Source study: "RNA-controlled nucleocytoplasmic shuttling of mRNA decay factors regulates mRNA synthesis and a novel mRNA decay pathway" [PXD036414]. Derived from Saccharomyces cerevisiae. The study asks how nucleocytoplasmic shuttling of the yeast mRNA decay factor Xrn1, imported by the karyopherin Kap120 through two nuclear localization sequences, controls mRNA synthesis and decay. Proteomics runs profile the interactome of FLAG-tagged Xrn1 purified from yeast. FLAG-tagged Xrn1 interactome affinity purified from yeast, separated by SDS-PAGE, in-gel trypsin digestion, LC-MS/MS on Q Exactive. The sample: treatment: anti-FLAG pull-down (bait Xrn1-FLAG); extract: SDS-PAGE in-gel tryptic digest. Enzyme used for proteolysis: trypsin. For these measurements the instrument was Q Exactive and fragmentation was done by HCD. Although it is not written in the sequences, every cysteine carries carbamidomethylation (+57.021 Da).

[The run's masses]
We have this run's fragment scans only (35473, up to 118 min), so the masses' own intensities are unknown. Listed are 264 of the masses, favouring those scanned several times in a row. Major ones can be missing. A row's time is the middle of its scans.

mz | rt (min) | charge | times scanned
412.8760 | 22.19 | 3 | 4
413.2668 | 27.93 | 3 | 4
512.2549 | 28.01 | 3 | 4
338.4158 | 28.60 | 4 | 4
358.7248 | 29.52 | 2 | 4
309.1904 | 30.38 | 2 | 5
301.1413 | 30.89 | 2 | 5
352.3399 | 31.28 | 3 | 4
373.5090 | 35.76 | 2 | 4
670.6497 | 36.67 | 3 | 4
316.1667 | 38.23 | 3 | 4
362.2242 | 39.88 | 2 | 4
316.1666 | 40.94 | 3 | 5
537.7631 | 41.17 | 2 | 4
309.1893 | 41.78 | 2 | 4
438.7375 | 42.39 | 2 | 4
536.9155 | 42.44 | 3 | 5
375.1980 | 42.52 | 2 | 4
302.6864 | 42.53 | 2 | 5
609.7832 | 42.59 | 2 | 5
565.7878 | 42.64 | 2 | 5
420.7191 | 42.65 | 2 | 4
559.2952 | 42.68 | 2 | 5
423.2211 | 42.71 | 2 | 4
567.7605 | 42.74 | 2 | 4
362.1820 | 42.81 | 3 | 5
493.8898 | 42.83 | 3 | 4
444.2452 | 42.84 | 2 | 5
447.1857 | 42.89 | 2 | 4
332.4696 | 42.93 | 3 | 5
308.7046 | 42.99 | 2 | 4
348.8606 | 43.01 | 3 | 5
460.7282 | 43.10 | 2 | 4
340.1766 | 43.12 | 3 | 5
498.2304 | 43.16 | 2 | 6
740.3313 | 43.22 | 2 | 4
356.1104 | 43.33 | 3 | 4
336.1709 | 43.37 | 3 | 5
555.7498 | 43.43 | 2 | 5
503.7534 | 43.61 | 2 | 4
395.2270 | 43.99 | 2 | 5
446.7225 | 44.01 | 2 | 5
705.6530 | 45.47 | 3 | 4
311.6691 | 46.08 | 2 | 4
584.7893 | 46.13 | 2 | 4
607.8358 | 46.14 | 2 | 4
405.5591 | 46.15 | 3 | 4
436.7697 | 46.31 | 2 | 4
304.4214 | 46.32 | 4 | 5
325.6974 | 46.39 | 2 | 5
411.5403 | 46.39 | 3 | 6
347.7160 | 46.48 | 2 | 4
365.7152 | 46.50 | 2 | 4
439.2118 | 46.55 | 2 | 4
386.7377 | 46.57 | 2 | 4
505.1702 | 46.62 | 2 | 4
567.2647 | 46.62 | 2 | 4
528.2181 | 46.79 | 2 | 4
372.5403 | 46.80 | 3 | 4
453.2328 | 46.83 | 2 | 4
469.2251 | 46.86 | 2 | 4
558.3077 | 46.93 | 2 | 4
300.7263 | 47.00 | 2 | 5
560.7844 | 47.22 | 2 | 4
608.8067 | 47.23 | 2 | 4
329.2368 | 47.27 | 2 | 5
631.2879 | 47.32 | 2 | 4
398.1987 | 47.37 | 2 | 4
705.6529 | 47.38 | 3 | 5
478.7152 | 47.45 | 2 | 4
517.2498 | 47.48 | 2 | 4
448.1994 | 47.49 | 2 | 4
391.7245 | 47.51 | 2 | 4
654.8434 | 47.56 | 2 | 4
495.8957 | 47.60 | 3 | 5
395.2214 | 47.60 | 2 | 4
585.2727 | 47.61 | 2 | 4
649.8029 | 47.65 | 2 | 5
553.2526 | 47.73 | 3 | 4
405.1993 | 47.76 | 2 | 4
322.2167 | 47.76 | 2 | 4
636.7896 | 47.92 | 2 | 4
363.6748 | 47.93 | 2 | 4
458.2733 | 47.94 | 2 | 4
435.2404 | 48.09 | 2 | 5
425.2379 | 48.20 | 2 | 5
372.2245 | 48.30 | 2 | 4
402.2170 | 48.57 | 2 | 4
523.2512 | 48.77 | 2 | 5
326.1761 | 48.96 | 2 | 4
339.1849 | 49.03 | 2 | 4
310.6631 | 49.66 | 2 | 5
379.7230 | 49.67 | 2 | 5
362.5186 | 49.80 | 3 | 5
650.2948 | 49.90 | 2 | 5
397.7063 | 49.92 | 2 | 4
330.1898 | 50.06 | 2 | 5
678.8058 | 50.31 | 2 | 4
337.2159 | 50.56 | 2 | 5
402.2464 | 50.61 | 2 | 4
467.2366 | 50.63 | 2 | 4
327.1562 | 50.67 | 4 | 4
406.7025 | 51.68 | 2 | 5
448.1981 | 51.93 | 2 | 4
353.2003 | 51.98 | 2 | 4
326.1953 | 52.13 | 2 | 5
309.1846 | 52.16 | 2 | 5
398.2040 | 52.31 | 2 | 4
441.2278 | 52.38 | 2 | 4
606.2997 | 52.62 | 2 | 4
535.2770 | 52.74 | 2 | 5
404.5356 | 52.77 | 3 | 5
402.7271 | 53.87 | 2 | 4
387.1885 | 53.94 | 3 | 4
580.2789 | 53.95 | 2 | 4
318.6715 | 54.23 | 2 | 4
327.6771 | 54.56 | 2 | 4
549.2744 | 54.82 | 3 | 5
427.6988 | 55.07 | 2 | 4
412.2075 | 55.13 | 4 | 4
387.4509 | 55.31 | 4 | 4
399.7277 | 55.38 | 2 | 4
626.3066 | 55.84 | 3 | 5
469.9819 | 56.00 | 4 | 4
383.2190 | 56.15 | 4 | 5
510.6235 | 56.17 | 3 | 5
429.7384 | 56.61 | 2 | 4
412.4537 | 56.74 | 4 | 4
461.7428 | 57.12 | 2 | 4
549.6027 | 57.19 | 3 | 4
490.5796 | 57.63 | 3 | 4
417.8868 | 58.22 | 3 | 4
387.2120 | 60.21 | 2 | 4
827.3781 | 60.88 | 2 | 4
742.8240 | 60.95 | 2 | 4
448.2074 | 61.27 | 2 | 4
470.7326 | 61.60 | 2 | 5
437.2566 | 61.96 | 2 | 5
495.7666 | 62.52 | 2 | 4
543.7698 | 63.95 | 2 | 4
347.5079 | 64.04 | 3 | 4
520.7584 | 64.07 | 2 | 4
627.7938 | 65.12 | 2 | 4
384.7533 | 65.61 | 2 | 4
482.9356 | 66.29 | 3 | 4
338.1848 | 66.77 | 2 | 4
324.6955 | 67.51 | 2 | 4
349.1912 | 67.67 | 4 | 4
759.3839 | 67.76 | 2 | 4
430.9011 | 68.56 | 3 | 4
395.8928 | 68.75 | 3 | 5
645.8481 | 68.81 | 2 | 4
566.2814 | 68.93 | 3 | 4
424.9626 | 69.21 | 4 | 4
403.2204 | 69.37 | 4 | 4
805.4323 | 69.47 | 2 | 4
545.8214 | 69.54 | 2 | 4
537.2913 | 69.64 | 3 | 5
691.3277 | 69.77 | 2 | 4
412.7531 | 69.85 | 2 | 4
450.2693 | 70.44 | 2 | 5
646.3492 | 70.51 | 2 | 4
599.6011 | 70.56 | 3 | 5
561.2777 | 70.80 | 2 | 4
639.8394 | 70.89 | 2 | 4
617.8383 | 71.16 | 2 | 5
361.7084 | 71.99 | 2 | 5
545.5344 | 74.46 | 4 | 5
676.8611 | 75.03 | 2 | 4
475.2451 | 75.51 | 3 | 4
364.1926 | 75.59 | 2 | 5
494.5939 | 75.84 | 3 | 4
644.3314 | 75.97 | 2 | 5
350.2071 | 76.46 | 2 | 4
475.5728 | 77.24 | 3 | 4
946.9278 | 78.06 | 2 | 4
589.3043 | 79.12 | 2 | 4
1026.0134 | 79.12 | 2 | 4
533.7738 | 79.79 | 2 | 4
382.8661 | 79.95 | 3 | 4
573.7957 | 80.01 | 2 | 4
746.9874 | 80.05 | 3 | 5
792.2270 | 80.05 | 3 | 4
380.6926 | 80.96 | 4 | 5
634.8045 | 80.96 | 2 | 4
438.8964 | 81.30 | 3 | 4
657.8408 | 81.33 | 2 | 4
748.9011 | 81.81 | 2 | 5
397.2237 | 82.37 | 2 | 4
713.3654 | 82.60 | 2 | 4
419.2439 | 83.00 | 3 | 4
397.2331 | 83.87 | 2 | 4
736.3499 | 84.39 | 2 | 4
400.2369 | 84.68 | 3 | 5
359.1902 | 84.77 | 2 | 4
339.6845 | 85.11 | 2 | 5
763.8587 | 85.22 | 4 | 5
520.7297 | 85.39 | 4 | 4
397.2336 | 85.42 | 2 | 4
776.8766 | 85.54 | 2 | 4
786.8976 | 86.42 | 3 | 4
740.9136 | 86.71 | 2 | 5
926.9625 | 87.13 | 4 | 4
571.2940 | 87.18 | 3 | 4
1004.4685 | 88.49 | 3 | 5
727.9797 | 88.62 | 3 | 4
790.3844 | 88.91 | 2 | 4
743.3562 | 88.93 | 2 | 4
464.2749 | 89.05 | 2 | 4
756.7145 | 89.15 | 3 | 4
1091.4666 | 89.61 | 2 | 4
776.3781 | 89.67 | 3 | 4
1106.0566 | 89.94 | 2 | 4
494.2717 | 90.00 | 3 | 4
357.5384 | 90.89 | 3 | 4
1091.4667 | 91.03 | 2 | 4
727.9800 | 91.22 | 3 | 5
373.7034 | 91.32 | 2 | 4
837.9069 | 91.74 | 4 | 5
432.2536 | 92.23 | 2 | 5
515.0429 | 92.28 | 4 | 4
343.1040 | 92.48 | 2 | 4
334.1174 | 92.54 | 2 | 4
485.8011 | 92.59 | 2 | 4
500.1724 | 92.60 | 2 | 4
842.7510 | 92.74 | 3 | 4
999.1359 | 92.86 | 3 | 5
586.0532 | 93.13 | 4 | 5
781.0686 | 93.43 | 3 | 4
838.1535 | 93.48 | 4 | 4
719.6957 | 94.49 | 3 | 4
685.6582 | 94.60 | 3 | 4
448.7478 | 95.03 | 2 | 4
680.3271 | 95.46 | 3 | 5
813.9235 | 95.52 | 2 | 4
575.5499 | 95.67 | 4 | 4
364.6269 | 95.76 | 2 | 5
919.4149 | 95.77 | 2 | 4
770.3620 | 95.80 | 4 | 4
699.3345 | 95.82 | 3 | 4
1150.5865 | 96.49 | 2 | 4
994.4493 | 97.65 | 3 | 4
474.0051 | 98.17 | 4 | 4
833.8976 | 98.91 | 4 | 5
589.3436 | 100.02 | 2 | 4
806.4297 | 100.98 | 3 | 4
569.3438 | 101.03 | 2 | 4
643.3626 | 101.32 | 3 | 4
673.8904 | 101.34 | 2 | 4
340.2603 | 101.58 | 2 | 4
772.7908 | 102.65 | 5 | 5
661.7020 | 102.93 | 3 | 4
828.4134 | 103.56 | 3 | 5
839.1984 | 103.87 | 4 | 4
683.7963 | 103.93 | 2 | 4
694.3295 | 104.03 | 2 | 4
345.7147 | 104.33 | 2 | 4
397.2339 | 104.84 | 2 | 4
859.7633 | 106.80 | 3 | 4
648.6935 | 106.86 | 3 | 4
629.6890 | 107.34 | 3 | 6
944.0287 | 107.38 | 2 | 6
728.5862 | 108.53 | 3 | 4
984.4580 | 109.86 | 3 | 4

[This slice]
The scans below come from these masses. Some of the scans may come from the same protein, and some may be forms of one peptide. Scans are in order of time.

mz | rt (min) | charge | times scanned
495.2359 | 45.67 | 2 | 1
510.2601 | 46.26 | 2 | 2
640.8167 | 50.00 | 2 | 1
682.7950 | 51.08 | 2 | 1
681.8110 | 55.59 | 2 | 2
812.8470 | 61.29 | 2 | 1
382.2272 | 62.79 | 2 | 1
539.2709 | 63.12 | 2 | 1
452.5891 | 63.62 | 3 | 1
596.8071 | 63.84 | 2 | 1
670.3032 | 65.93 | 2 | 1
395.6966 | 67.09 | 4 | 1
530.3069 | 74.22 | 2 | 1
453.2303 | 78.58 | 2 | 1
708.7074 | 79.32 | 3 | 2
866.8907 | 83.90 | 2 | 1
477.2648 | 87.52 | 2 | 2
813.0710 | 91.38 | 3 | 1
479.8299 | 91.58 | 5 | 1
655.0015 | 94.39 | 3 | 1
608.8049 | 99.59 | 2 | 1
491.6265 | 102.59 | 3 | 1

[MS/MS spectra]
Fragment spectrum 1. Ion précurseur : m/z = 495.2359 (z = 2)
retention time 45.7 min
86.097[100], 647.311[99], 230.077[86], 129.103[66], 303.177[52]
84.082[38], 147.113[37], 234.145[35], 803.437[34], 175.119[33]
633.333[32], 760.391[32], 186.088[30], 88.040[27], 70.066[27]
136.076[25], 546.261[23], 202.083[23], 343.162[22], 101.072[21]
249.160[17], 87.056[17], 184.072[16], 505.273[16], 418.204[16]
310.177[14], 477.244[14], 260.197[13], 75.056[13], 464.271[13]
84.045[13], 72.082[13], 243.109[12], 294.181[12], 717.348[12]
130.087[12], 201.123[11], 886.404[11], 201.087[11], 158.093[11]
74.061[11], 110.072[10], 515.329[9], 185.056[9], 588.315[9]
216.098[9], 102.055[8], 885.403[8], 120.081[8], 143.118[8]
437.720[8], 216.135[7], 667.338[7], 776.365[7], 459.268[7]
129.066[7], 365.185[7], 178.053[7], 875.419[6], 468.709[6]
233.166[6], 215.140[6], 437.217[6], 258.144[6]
Sequence: NDITQDQR 0.99
Protein: Essential nuclear protein 1 (ENP1, P38333)
Matched peaks: {"74.061": "immonium T", "84.045": "immonium Q-NH3", "86.097": "immonium L/I", "87.056": "a1+", "88.040": "immonium D", "101.072": "immonium Q", "158.093": "y1-NH3+", "175.119": "y1+", "202.083": "a2+", "215.140": "int. IT", "230.077": "b2+", "303.177": "y2+", "343.162": "b3+", "418.204": "y3+", "546.261": "y4+", "647.311": "y5+", "760.391": "y6+", "875.419": "y7+"}

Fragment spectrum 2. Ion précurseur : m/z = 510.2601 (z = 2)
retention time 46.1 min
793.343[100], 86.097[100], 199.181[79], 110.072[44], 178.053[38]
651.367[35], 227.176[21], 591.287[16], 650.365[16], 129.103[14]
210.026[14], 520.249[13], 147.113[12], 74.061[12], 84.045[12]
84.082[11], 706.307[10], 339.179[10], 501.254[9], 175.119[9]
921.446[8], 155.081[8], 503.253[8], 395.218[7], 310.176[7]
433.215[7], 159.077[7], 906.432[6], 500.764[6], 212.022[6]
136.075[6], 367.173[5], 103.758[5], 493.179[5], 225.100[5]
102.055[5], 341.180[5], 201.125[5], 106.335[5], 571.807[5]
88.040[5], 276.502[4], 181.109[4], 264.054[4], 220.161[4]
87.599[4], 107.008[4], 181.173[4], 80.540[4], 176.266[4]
Sequence: IISDASGNSR 0.99
Protein: Prolyl 3,4-dihydroxylase TPA1 (TPA1, P40032)
Matched peaks: {"86.097": "immonium L/I", "88.040": "immonium D", "159.077": "int. AS", "175.119": "y1+", "199.181": "a2+", "201.125": "int. IS", "227.176": "b2+", "433.215": "y4+", "501.254": "precursor-H2O++", "520.249": "y5+", "591.287": "y6+", "706.307": "y7+", "793.343": "y8+", "906.432": "y9+"}

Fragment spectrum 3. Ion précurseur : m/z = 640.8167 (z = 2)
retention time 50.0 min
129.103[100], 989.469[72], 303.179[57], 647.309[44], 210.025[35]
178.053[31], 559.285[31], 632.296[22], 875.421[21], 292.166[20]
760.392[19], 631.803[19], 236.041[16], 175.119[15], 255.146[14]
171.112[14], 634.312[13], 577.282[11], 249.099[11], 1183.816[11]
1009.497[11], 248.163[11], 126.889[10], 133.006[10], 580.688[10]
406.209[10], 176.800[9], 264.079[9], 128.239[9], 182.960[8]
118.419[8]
Relative to scan 1, the neutral mass is about 291.16 Da heavier. Shared peaks include scan 1's y1+, y2+, y5+, y6+ and y7+. Moved by the same mass: that scan's b3+ to 634.312 (b5+ here).
Sequence: YKNDITQDQR 0.99
Protein: Essential nuclear protein 1 (ENP1, P38333)
Matched peaks: {"175.119": "y1+", "292.166": "b2+", "303.179": "y2+", "406.209": "b3+", "559.285": "y9++", "631.803": "precursor-H2O++", "632.296": "precursor-NH3++", "634.312": "b5+", "647.309": "y5+", "760.392": "y6+", "875.421": "y7+", "989.469": "y8+"}

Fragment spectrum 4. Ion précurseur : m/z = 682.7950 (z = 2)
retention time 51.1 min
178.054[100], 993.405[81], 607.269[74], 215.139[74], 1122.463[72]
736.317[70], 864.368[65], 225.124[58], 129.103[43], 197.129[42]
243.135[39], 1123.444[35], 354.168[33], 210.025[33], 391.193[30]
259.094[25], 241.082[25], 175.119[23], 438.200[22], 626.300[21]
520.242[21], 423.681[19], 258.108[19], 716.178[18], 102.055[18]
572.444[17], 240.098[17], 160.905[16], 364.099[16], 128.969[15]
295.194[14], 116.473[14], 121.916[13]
Sequence: ELEEQESESER 0.99
Protein: Structural maintenance of chromosomes protein 2 (SMC2, P38989)
Matched peaks: {"102.055": "a1+", "175.119": "y1+", "215.139": "a2+", "225.124": "b2-H2O+", "240.098": "int. EQ-H2O", "241.082": "int. EE-H2O", "243.135": "b2+", "258.108": "int. EQ", "259.094": "int. EE", "354.168": "b3-H2O+", "391.193": "y3+", "423.681": "y7-H2O++", "520.242": "y4+", "607.269": "y5+", "736.317": "y6+", "864.368": "y7+", "993.405": "y8+", "1122.463": "y9+"}

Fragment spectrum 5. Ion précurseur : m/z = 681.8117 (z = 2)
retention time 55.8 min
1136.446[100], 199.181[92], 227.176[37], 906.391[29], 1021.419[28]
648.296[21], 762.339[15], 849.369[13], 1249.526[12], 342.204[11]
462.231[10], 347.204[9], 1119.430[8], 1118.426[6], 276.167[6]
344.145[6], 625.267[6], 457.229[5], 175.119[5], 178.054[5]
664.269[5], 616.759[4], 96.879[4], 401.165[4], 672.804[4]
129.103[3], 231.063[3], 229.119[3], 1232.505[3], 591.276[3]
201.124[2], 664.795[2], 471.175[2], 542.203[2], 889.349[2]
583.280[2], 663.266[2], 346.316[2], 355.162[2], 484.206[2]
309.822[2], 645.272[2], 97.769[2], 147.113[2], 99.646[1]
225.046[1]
Sequence: ILDDGSNGEDATR 0.99
Protein: Essential nuclear protein 1 (ENP1, P38333)
Matched peaks: {"175.119": "y1+", "199.181": "a2+", "201.124": "int. LD-CO", "227.176": "b2+", "229.119": "int. LD", "231.063": "int. DD", "276.167": "y2+", "342.204": "b3+", "344.145": "int. LDD", "347.204": "y3+", "401.165": "int. LDDG", "457.229": "b4+", "462.231": "y4+", "591.276": "y5+", "616.759": "y12-NH3++", "625.267": "y12++", "648.296": "y6+", "672.804": "precursor-H2O++", "762.339": "y7+", "849.369": "y8+", "906.391": "y9+", "1021.419": "y10+", "1118.426": "y11-H2O+", "1119.430": "y11-H2O+ 13C", "1136.446": "y11+", "1232.505": "y12-NH3+", "1249.526": "y12+"}

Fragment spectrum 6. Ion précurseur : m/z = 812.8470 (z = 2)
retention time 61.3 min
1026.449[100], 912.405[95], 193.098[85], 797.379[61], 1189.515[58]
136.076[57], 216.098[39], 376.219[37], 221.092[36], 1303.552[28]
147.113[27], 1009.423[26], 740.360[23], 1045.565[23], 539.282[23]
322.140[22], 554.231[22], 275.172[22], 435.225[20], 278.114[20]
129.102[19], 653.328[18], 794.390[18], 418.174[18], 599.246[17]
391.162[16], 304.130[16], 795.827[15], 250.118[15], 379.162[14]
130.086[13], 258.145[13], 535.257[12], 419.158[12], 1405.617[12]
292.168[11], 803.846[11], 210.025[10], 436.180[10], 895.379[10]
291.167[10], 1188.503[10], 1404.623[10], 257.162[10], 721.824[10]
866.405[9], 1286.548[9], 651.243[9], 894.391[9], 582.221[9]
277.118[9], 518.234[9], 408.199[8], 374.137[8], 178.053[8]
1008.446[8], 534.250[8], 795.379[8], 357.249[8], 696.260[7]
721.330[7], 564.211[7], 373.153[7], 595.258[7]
Sequence: unknown

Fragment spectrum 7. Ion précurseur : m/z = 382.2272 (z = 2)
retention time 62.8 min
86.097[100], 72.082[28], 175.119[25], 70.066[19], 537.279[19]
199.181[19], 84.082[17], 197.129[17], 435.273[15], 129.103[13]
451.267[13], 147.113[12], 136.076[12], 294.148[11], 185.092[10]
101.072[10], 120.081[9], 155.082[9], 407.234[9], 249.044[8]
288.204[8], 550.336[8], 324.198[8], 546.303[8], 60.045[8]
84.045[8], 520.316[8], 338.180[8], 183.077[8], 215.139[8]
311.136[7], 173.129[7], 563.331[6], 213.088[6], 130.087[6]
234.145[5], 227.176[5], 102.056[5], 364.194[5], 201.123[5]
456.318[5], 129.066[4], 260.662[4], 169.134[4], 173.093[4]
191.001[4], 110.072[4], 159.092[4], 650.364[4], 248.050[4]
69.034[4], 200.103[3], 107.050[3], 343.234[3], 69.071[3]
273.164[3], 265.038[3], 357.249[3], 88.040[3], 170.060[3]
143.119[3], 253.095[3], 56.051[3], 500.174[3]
Sequence: ILAYGAR 0.75
Protein: tRNA (34-2'-O)-methyltransferase regulator RTT10 (RTT10, Q08924), if the peptide is right
Matched peaks: {"86.097": "immonium L/I", "136.076": "immonium Y", "175.119": "y1+", "199.181": "a2+", "227.176": "b2+", "537.279": "y5+", "650.364": "y6+"}

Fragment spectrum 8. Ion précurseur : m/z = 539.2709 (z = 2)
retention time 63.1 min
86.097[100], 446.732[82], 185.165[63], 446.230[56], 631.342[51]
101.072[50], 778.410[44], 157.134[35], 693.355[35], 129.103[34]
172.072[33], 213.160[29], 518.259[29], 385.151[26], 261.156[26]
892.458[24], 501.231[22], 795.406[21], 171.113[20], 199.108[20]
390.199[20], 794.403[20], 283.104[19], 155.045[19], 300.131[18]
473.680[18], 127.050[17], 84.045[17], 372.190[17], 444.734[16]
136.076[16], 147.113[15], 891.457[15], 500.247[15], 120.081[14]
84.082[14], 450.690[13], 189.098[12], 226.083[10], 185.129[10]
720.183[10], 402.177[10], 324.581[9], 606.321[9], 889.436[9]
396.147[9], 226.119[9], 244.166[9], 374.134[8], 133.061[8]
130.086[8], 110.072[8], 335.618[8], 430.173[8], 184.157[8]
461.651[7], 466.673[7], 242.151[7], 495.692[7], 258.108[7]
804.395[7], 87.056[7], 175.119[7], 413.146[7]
Sequence: GNQFLQENK 0.99
Protein: Methionine--tRNA ligase, cytoplasmic (MES1, P00958)
Matched peaks: {"84.045": "immonium E-H2O", "84.082": "immonium K-NH3", "86.097": "immonium L/I", "87.056": "immonium N", "101.072": "immonium Q", "120.081": "immonium F", "129.103": "y1-H2O+", "130.086": "y1-NH3+", "147.113": "y1+", "155.045": "b2-NH3+", "172.072": "b2+", "261.156": "y2+", "283.104": "b3-NH3+", "300.131": "b3+", "372.190": "y3-H2O+", "390.199": "y3+", "430.173": "b4-NH3+", "444.734": "y7-H2O++", "500.247": "y4-H2O+", "501.231": "y4-NH3+", "518.259": "y4+", "631.342": "y5+", "778.410": "y6+", "889.436": "y7-NH3+"}

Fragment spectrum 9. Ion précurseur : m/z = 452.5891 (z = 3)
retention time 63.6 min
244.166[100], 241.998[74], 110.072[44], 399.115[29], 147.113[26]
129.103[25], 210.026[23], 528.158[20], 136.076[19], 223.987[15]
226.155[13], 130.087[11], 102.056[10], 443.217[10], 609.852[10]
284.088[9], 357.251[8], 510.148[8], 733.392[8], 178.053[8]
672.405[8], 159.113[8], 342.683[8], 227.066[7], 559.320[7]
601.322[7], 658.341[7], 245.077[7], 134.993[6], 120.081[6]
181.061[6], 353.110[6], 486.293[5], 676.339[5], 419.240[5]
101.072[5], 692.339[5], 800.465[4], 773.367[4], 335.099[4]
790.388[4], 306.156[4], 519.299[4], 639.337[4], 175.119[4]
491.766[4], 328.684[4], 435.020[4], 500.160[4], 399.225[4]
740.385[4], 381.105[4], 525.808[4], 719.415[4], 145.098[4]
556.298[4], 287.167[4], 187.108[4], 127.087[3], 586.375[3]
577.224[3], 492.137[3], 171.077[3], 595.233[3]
Sequence: HPAHLQLANNLK 0.99
Protein: Methionine--tRNA ligase, cytoplasmic (MES1, P00958)
Matched peaks: {"101.072": "immonium Q", "110.072": "immonium H", "129.103": "y1-H2O+", "130.087": "y1-NH3+", "147.113": "y1+", "306.156": "b3+", "342.683": "b6++", "399.225": "b7++", "419.240": "int. PAHL", "443.217": "b4+", "491.766": "b9++", "525.808": "y9++", "556.298": "b5+", "559.320": "y5+", "609.852": "y11++", "672.405": "y6+", "800.465": "y7+"}

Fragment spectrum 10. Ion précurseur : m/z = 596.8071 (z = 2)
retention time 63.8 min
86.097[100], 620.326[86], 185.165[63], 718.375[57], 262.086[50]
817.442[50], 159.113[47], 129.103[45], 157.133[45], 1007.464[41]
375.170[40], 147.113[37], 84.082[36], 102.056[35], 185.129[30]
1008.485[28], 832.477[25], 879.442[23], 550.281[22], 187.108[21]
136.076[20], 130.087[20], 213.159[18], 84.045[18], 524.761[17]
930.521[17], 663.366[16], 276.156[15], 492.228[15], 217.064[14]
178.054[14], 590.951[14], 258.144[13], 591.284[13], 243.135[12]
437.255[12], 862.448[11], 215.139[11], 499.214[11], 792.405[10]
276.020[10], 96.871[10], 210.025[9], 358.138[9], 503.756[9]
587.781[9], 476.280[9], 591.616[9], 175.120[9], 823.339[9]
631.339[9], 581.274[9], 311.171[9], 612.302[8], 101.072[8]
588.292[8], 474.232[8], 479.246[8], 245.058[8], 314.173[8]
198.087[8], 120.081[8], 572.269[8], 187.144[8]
Sequence: ALESEIASSSAK 0.99
Protein: Structural maintenance of chromosomes protein 2 (SMC2, P38989)
Matched peaks: {"84.045": "immonium E-H2O", "84.082": "immonium K-NH3", "86.097": "immonium L/I", "102.056": "immonium E", "129.103": "y1-H2O+", "130.087": "y1-NH3+", "147.113": "y1+", "157.133": "a2+", "185.129": "b2+", "314.173": "b3+", "479.246": "y5+", "550.281": "y6+", "588.292": "precursor-NH3++", "663.366": "y7+", "792.405": "y8+", "879.442": "y9+", "1008.485": "y10+"}

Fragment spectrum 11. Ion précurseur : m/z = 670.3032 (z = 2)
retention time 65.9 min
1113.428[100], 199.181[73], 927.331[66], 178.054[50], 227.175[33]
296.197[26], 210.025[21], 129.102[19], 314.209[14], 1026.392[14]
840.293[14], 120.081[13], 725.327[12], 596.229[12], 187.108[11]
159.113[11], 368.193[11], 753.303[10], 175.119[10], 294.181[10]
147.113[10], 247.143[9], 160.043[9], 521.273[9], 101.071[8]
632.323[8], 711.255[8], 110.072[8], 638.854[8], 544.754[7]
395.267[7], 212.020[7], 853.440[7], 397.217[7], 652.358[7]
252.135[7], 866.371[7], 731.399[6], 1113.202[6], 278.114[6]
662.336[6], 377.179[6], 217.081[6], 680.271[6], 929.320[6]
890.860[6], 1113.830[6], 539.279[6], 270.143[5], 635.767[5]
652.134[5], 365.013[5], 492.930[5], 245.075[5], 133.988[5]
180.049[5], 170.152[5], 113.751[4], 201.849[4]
Sequence: LISVSEDCTCR 0.99
Protein: tRNA (34-2'-O)-methyltransferase regulator RTT10 (RTT10, Q08924)
Matched peaks: {"159.113": "int. SV-CO", "175.119": "y1+", "187.108": "int. SV", "199.181": "a2+", "217.081": "int. SE", "227.175": "b2+", "245.075": "int. ED", "296.197": "b3-H2O+", "314.209": "b3+", "395.267": "b4-H2O+", "596.229": "y4+", "711.255": "y5+", "840.293": "y6+", "927.331": "y7+", "1026.392": "y8+", "1113.428": "y9+"}

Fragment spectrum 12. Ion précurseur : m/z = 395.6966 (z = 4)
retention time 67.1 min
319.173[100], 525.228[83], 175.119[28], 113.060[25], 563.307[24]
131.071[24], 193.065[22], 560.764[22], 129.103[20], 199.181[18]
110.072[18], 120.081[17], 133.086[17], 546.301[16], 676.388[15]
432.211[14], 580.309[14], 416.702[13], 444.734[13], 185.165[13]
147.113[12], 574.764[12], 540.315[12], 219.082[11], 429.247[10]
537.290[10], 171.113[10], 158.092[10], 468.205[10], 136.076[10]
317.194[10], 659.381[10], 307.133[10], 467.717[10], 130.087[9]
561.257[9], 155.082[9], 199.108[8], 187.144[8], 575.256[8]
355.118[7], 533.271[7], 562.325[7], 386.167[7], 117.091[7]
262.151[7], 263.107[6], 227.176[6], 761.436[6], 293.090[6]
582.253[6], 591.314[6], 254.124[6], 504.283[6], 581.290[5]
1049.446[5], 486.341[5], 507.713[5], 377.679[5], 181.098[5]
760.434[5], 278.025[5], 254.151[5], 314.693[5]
Sequence: GCHLLTHDDVIGSR 0.99
Protein: Prolyl 3,4-dihydroxylase TPA1 (TPA1, P40032)
Matched peaks: {"110.072": "immonium H", "158.092": "y1-NH3+", "175.119": "y1+", "262.151": "y2+", "319.173": "y3+", "355.118": "b3+", "467.717": "b8++", "468.205": "b4+", "525.228": "b9++", "574.764": "b10++", "581.290": "b5+", "1049.446": "b9+"}

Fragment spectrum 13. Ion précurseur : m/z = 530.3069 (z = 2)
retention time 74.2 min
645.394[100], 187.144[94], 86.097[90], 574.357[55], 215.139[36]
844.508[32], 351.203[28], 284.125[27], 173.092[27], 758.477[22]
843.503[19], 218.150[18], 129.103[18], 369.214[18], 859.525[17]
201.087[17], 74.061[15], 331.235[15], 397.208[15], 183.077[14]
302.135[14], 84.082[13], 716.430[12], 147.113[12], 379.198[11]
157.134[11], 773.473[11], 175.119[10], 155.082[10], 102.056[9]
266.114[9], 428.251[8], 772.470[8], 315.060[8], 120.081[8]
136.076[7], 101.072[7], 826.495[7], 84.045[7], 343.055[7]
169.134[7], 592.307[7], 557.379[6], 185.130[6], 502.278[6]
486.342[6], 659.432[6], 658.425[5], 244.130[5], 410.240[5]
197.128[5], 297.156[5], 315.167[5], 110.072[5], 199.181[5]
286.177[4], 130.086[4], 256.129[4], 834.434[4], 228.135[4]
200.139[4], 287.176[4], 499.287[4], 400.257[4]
Sequence: EATIAGSVLAK 0.99
Protein: Essential nuclear protein 1 (ENP1, P38333)
Matched peaks: {"74.061": "immonium T", "84.045": "immonium E-H2O", "84.082": "immonium K-NH3", "86.097": "immonium L/I", "102.056": "a1+", "129.103": "y1-H2O+", "130.086": "y1-NH3+", "147.113": "y1+", "157.134": "int. IA-CO", "173.092": "a2+", "183.077": "b2-H2O+", "185.130": "int. IA", "187.144": "int. TI-CO", "197.128": "int. TI-H2O", "200.139": "y2-H2O+", "201.087": "b2+", "215.139": "int. TI", "218.150": "y2+", "244.130": "int. GSV", "284.125": "b3-H2O+", "286.177": "int. ATI", "302.135": "b3+", "315.167": "int. AGSV", "331.235": "y3+", "397.208": "b4-H2O+", "574.357": "y6+", "645.394": "y7+", "758.477": "y8+", "859.525": "y9+"}

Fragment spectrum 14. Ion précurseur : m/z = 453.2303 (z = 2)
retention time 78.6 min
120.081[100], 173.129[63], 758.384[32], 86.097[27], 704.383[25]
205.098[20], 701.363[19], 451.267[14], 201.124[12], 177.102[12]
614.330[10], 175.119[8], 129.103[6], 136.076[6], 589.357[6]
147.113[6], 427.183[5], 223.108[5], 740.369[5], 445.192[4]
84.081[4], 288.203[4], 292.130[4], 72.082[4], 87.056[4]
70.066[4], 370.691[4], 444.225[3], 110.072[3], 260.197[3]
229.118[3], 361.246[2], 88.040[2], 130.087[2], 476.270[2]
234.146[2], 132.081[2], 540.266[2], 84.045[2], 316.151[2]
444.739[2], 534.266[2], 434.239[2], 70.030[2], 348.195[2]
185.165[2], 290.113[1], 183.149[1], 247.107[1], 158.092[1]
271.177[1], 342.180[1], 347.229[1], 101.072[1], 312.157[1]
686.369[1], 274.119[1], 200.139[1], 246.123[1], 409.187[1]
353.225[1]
Sequence: FGSYYLR 0.99
Protein: Dolichyl-phosphate-mannose--protein mannosyltransferase 2 (PMT2, P31382) (or a close relative)
Matched peaks: {"86.097": "immonium L/I", "120.081": "immonium F", "136.076": "immonium Y", "158.092": "y1-NH3+", "175.119": "y1+", "177.102": "a2+", "205.098": "b2+", "271.177": "y2-NH3+", "274.119": "b3-H2O+", "288.203": "y2+", "292.130": "b3+", "342.180": "y5-H2O++", "370.691": "y6-H2O++", "434.239": "y3-NH3+", "444.225": "precursor-H2O++", "451.267": "y3+", "614.330": "y4+", "701.363": "y5+", "740.369": "y6-H2O+", "758.384": "y6+"}

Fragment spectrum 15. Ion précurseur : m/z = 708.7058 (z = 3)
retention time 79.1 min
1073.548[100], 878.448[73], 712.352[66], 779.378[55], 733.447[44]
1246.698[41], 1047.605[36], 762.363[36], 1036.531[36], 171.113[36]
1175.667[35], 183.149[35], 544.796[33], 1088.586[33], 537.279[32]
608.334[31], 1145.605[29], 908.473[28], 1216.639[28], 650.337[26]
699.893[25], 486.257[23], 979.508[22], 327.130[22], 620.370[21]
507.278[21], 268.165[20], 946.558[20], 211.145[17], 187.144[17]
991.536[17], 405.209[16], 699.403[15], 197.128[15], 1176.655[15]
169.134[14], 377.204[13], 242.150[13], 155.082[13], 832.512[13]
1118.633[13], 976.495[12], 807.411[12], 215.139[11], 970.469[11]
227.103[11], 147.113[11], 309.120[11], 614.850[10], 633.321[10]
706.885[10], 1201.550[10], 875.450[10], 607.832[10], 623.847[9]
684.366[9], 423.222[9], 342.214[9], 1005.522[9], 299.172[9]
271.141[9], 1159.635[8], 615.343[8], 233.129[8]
Sequence: KEEVPEPVAGPIVESSVTEK 0.99
Protein: Cruciform DNA-recognizing protein 1 (CRP1, P38845)
Matched peaks: {"147.113": "y1+", "155.082": "int. GP", "169.134": "int. VP-CO", "183.149": "int. PI-CO", "197.128": "int. VP", "211.145": "int. PI", "227.103": "int. PE", "268.165": "int. PVA", "377.204": "y3+", "405.209": "b7++", "423.222": "int. VPEP", "486.257": "b4+", "544.796": "y10++", "650.337": "y6+", "706.885": "y14++", "712.352": "b6+", "779.378": "y7+", "878.448": "y8+", "908.473": "b8+", "979.508": "b9+", "991.536": "y9+", "1036.531": "b10+", "1088.586": "y10+", "1145.605": "y11+", "1216.639": "y12+"}
Probably mixed in: AVAGATNVLITTASK, 2+, precursor 708.91. Ions: b2+ 171.113, b3+ 242.150, b4+ 299.172, y5+ 507.278, b8+ 684.366, y7+ 733.447, y8+ 832.512, y9+ 946.558, y10+ 1047.605, y12+ 1175.667, y13+ 1246.698

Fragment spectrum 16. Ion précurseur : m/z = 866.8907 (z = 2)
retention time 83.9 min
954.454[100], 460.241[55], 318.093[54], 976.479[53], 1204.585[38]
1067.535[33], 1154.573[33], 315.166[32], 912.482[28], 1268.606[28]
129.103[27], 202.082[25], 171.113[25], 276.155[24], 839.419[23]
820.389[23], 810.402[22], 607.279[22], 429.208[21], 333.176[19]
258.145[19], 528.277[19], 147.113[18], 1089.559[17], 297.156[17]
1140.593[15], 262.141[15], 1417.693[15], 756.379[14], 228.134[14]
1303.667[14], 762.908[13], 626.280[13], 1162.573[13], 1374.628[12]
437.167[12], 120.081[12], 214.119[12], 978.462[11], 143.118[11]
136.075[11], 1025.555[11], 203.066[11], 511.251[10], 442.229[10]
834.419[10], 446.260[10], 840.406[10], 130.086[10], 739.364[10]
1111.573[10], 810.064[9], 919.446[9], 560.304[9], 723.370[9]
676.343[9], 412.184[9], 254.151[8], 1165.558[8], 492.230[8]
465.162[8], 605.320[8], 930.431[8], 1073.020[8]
Sequence: SDDFNSLSGSYNLADK 0.99
Protein: Essential nuclear protein 1 (ENP1, P38333)
Matched peaks: {"120.081": "immonium F", "129.103": "y1-H2O+", "130.086": "y1-NH3+", "136.075": "immonium Y", "147.113": "y1+", "203.066": "b2+", "258.145": "int. LSG", "262.141": "y2+", "315.166": "y3-H2O+", "318.093": "b3+", "333.176": "y3+", "437.167": "a4+", "446.260": "y4+", "465.162": "b4+", "560.304": "y5+", "723.370": "y6+", "810.402": "y7+", "954.454": "y9+", "1067.535": "y10+", "1154.573": "y11+", "1268.606": "y12+"}
Probably mixed in: NSLNVDIGVNVM(ox)PSEK, 2+, precursor 866.43. Ions: b2+ 202.082, y2+ 276.155, b4+ 429.208, y4+ 460.241, b5+ 528.277, y5+ 607.279, y7+ 820.389, b9+ 912.482, y9+ 976.479, y10+ 1089.559, y11+ 1204.585, y13+ 1417.693

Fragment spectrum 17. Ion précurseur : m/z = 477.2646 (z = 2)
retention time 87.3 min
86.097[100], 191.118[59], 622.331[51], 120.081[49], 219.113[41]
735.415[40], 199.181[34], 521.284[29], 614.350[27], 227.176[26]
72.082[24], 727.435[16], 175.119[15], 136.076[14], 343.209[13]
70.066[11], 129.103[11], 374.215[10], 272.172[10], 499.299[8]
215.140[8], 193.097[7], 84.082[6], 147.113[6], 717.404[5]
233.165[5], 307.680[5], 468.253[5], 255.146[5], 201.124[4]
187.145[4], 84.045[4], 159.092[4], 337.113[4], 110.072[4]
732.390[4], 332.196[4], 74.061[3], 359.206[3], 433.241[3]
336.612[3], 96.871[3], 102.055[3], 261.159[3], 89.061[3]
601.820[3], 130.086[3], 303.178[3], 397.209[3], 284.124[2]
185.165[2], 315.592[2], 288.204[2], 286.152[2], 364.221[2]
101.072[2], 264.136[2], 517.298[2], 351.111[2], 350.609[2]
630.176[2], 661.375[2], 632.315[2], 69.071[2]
Sequence: AFLTFAQR 0.99
Protein: Essential nuclear protein 1 (ENP1, P38333)
Matched peaks: {"74.061": "immonium T", "84.045": "immonium Q-NH3", "86.097": "immonium L/I", "101.072": "immonium Q", "120.081": "immonium F", "175.119": "y1+", "187.145": "int. LT-CO", "191.118": "a2+", "215.140": "int. LT", "219.113": "b2+", "233.165": "int. FL-CO", "261.159": "int. FL", "286.152": "y2-NH3+", "303.178": "y2+", "332.196": "b3+", "359.206": "y6-H2O++", "374.215": "y3+", "433.241": "b4+", "521.284": "y4+", "622.331": "y5+", "717.404": "y6-H2O+", "735.415": "y6+"}

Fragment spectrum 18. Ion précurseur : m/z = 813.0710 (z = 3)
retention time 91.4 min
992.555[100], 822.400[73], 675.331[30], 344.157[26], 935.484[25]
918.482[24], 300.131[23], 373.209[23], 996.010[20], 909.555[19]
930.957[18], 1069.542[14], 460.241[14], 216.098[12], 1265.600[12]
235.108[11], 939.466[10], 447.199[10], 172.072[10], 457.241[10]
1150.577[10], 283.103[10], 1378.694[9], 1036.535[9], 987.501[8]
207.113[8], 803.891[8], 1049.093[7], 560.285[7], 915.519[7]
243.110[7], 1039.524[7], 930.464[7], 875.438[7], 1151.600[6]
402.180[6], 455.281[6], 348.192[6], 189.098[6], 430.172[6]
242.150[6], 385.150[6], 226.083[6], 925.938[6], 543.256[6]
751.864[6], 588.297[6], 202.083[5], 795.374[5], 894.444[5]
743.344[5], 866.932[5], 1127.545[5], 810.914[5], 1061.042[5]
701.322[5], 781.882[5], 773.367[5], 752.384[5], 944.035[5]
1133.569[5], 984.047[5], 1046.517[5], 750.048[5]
Sequence: GNQFLQENKLDNTLFSQSPEK 0.99
Protein: Methionine--tRNA ligase, cytoplasmic (MES1, P00958)
Matched peaks: {"172.072": "b2+", "207.113": "int. FS-CO", "216.098": "int. NT", "235.108": "int. FS", "242.150": "int. LQ", "243.110": "int. NQ", "283.103": "b3-NH3+", "300.131": "b3+", "348.192": "int. LFS", "373.209": "y3+", "430.172": "b4-NH3+", "447.199": "b4+", "460.241": "y4+", "543.256": "b5-NH3+", "560.285": "b5+", "588.297": "y5+", "675.331": "y6+", "751.864": "b13++", "810.914": "y14++", "822.400": "y7+", "866.932": "y15-NH3++", "875.438": "y15++", "930.464": "y16-H2O++", "930.957": "y16-NH3++", "935.484": "y8+", "939.466": "y16++", "987.501": "y17-NH3++", "996.010": "y17++", "1036.535": "y9+", "1069.542": "y18++", "1133.569": "y19++", "1150.577": "y10+", "1265.600": "y11+", "1378.694": "y12+"}

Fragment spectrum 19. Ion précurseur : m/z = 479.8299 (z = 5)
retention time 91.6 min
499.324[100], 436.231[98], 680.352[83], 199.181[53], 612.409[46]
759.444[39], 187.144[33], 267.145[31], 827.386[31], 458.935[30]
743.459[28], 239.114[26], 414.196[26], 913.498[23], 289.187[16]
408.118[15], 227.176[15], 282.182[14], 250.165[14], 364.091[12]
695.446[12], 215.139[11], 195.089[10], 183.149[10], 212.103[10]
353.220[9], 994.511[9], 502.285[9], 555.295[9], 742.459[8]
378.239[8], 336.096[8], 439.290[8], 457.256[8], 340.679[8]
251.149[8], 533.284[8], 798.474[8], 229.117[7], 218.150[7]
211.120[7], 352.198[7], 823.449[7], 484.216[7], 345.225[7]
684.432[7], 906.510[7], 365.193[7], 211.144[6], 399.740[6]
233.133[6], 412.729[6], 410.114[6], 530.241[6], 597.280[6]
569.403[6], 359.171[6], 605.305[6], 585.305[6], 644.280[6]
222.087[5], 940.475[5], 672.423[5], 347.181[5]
Sequence: unknown

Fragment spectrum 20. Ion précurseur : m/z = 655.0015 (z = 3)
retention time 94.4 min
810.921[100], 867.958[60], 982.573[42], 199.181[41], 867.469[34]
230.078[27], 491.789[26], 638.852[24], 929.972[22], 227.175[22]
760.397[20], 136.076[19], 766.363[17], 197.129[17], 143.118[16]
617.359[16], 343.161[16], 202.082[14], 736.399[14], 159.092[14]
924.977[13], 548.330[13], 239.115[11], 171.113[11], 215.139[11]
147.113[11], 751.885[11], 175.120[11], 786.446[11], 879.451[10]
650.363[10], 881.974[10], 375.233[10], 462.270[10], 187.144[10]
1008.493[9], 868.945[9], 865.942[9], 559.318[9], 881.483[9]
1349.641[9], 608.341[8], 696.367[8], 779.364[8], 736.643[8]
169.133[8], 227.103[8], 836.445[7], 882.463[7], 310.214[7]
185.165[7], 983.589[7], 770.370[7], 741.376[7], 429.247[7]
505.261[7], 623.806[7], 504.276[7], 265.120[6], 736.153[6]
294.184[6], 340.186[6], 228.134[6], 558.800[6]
Compared with scan 1, the neutral mass is about 973.53 Da heavier. The peaks in common include scan 1's b2+, b3+ and y1+.
Sequence: NDITQDQRDFLLETVR 0.99
Protein: Essential nuclear protein 1 (ENP1, P38333)
Matched peaks: {"175.120": "y1+", "202.082": "a2+", "230.078": "b2+", "343.161": "b3+", "375.233": "y3+", "504.276": "y4+", "617.359": "y5+", "638.852": "y10++", "696.367": "y11++", "751.885": "y12-NH3++", "760.397": "y12++", "810.921": "y13++", "867.469": "y14++", "924.977": "y15++"}

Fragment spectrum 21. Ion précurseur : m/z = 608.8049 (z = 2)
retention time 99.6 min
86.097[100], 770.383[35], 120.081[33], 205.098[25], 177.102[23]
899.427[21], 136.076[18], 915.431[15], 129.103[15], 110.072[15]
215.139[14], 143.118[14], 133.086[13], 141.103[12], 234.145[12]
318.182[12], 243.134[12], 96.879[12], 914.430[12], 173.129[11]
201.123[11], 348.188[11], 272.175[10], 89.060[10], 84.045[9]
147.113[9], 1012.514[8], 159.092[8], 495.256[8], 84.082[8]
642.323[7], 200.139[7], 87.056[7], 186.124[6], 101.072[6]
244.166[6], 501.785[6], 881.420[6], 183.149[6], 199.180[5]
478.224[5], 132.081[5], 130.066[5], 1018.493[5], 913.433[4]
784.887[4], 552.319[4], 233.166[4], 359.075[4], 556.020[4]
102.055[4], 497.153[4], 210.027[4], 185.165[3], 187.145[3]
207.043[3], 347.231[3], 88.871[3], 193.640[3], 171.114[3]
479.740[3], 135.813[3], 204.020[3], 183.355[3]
Sequence: GFLEGAFFNSK 0.99
Protein: tRNA (34-2'-O)-methyltransferase regulator RTT10 (RTT10, Q08924)
Matched peaks: {"84.045": "immonium E-H2O", "84.082": "immonium K-NH3", "86.097": "immonium L/I", "87.056": "immonium N", "102.055": "immonium E", "120.081": "immonium F", "129.103": "y1-H2O+", "147.113": "y1+", "177.102": "a2+", "205.098": "b2+", "215.139": "int. LE-CO", "234.145": "y2+", "243.134": "int. LE", "318.182": "b3+", "348.188": "y3+", "478.224": "y4-NH3+", "495.256": "y4+", "642.323": "y5+", "770.383": "y7+", "881.420": "y8-H2O+", "899.427": "y8+", "1012.514": "y9+"}

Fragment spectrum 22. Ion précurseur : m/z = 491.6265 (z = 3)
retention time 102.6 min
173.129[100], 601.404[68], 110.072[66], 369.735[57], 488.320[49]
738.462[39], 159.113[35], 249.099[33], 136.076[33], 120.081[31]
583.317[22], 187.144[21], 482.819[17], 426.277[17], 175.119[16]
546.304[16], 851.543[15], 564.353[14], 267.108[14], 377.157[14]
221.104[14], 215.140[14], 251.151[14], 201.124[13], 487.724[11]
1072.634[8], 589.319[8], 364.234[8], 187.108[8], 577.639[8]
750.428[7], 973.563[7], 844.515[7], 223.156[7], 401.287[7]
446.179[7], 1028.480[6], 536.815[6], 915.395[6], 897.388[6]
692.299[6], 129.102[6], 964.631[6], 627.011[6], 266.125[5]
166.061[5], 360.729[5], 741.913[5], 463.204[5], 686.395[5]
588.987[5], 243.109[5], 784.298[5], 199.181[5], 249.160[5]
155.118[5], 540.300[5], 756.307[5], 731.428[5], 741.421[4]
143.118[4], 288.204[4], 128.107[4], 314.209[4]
Sequence: SVTIVELEDVLKK 0.90
Protein: tRNA (34-2'-O)-methyltransferase regulator RTT10 (RTT10, Q08924)
Matched peaks: {"129.102": "y1-H2O+", "159.113": "a2+", "187.108": "b2+", "536.815": "y9++", "731.428": "y6+", "844.515": "y7+", "973.563": "y8+", "1072.634": "y9+"}

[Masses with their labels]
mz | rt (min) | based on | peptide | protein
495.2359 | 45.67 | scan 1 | NDITQDQR | ENP1
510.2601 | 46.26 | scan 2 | IISDASGNSR | TPA1
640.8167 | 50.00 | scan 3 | YKNDITQDQR | ENP1
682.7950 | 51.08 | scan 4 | ELEEQESESER | SMC2
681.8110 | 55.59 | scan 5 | ILDDGSNGEDATR | ENP1
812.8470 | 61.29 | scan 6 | not assigned | -
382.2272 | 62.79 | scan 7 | ILAYGAR (uncertain) | RTT10, if the peptide is right
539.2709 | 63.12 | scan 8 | GNQFLQENK | MES1
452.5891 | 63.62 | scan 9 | HPAHLQLANNLK | MES1
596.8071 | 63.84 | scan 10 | ALESEIASSSAK | SMC2
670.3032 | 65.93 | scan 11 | LISVSEDCTCR | RTT10
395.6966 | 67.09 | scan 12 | GCHLLTHDDVIGSR | TPA1
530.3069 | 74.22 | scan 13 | EATIAGSVLAK | ENP1
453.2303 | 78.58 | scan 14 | FGSYYLR | PMT2 (or a close relative)
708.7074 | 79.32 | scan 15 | KEEVPEPVAGPIVESSVTEK | CRP1
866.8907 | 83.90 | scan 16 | SDDFNSLSGSYNLADK | ENP1
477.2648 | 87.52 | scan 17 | AFLTFAQR | ENP1
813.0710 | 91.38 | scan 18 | GNQFLQENKLDNTLFSQSPEK | MES1
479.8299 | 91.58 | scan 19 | not assigned | -
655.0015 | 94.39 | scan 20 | NDITQDQRDFLLETVR | ENP1
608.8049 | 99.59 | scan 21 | GFLEGAFFNSK | RTT10
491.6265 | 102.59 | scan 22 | SVTIVELEDVLKK | RTT10

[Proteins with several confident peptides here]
- Scans 1, 3, 5, 13, 16, 17 and 20: 7 peptides of Essential nuclear protein 1 (ENP1, P38333). These scans cover residues 147-162, 334-344, 399-411 and 420-445 of its 483 residues.
- Scans 2 and 12: 2 peptides of Prolyl 3,4-dihydroxylase TPA1 (TPA1, P40032). These scans cover residues 153-166 and 452-461 of its 644 residues.
- Scans 4 and 10: 2 peptides of Structural maintenance of chromosomes protein 2 (SMC2, P38989). These scans cover residues 335-346 and 806-816 of its 1170 residues.
- Scans 8, 9 and 18: 3 peptides of Methionine--tRNA ligase, cytoplasmic (MES1, P00958). These scans cover residues 13-24 and 649-669 of its 751 residues.
- Scans 11, 21 and 22: 3 peptides of tRNA (34-2'-O)-methyltransferase regulator RTT10 (RTT10, Q08924). These scans cover residues 68-80, 236-246 and 569-579 of its 1013 residues. Scan 7 may belong here too.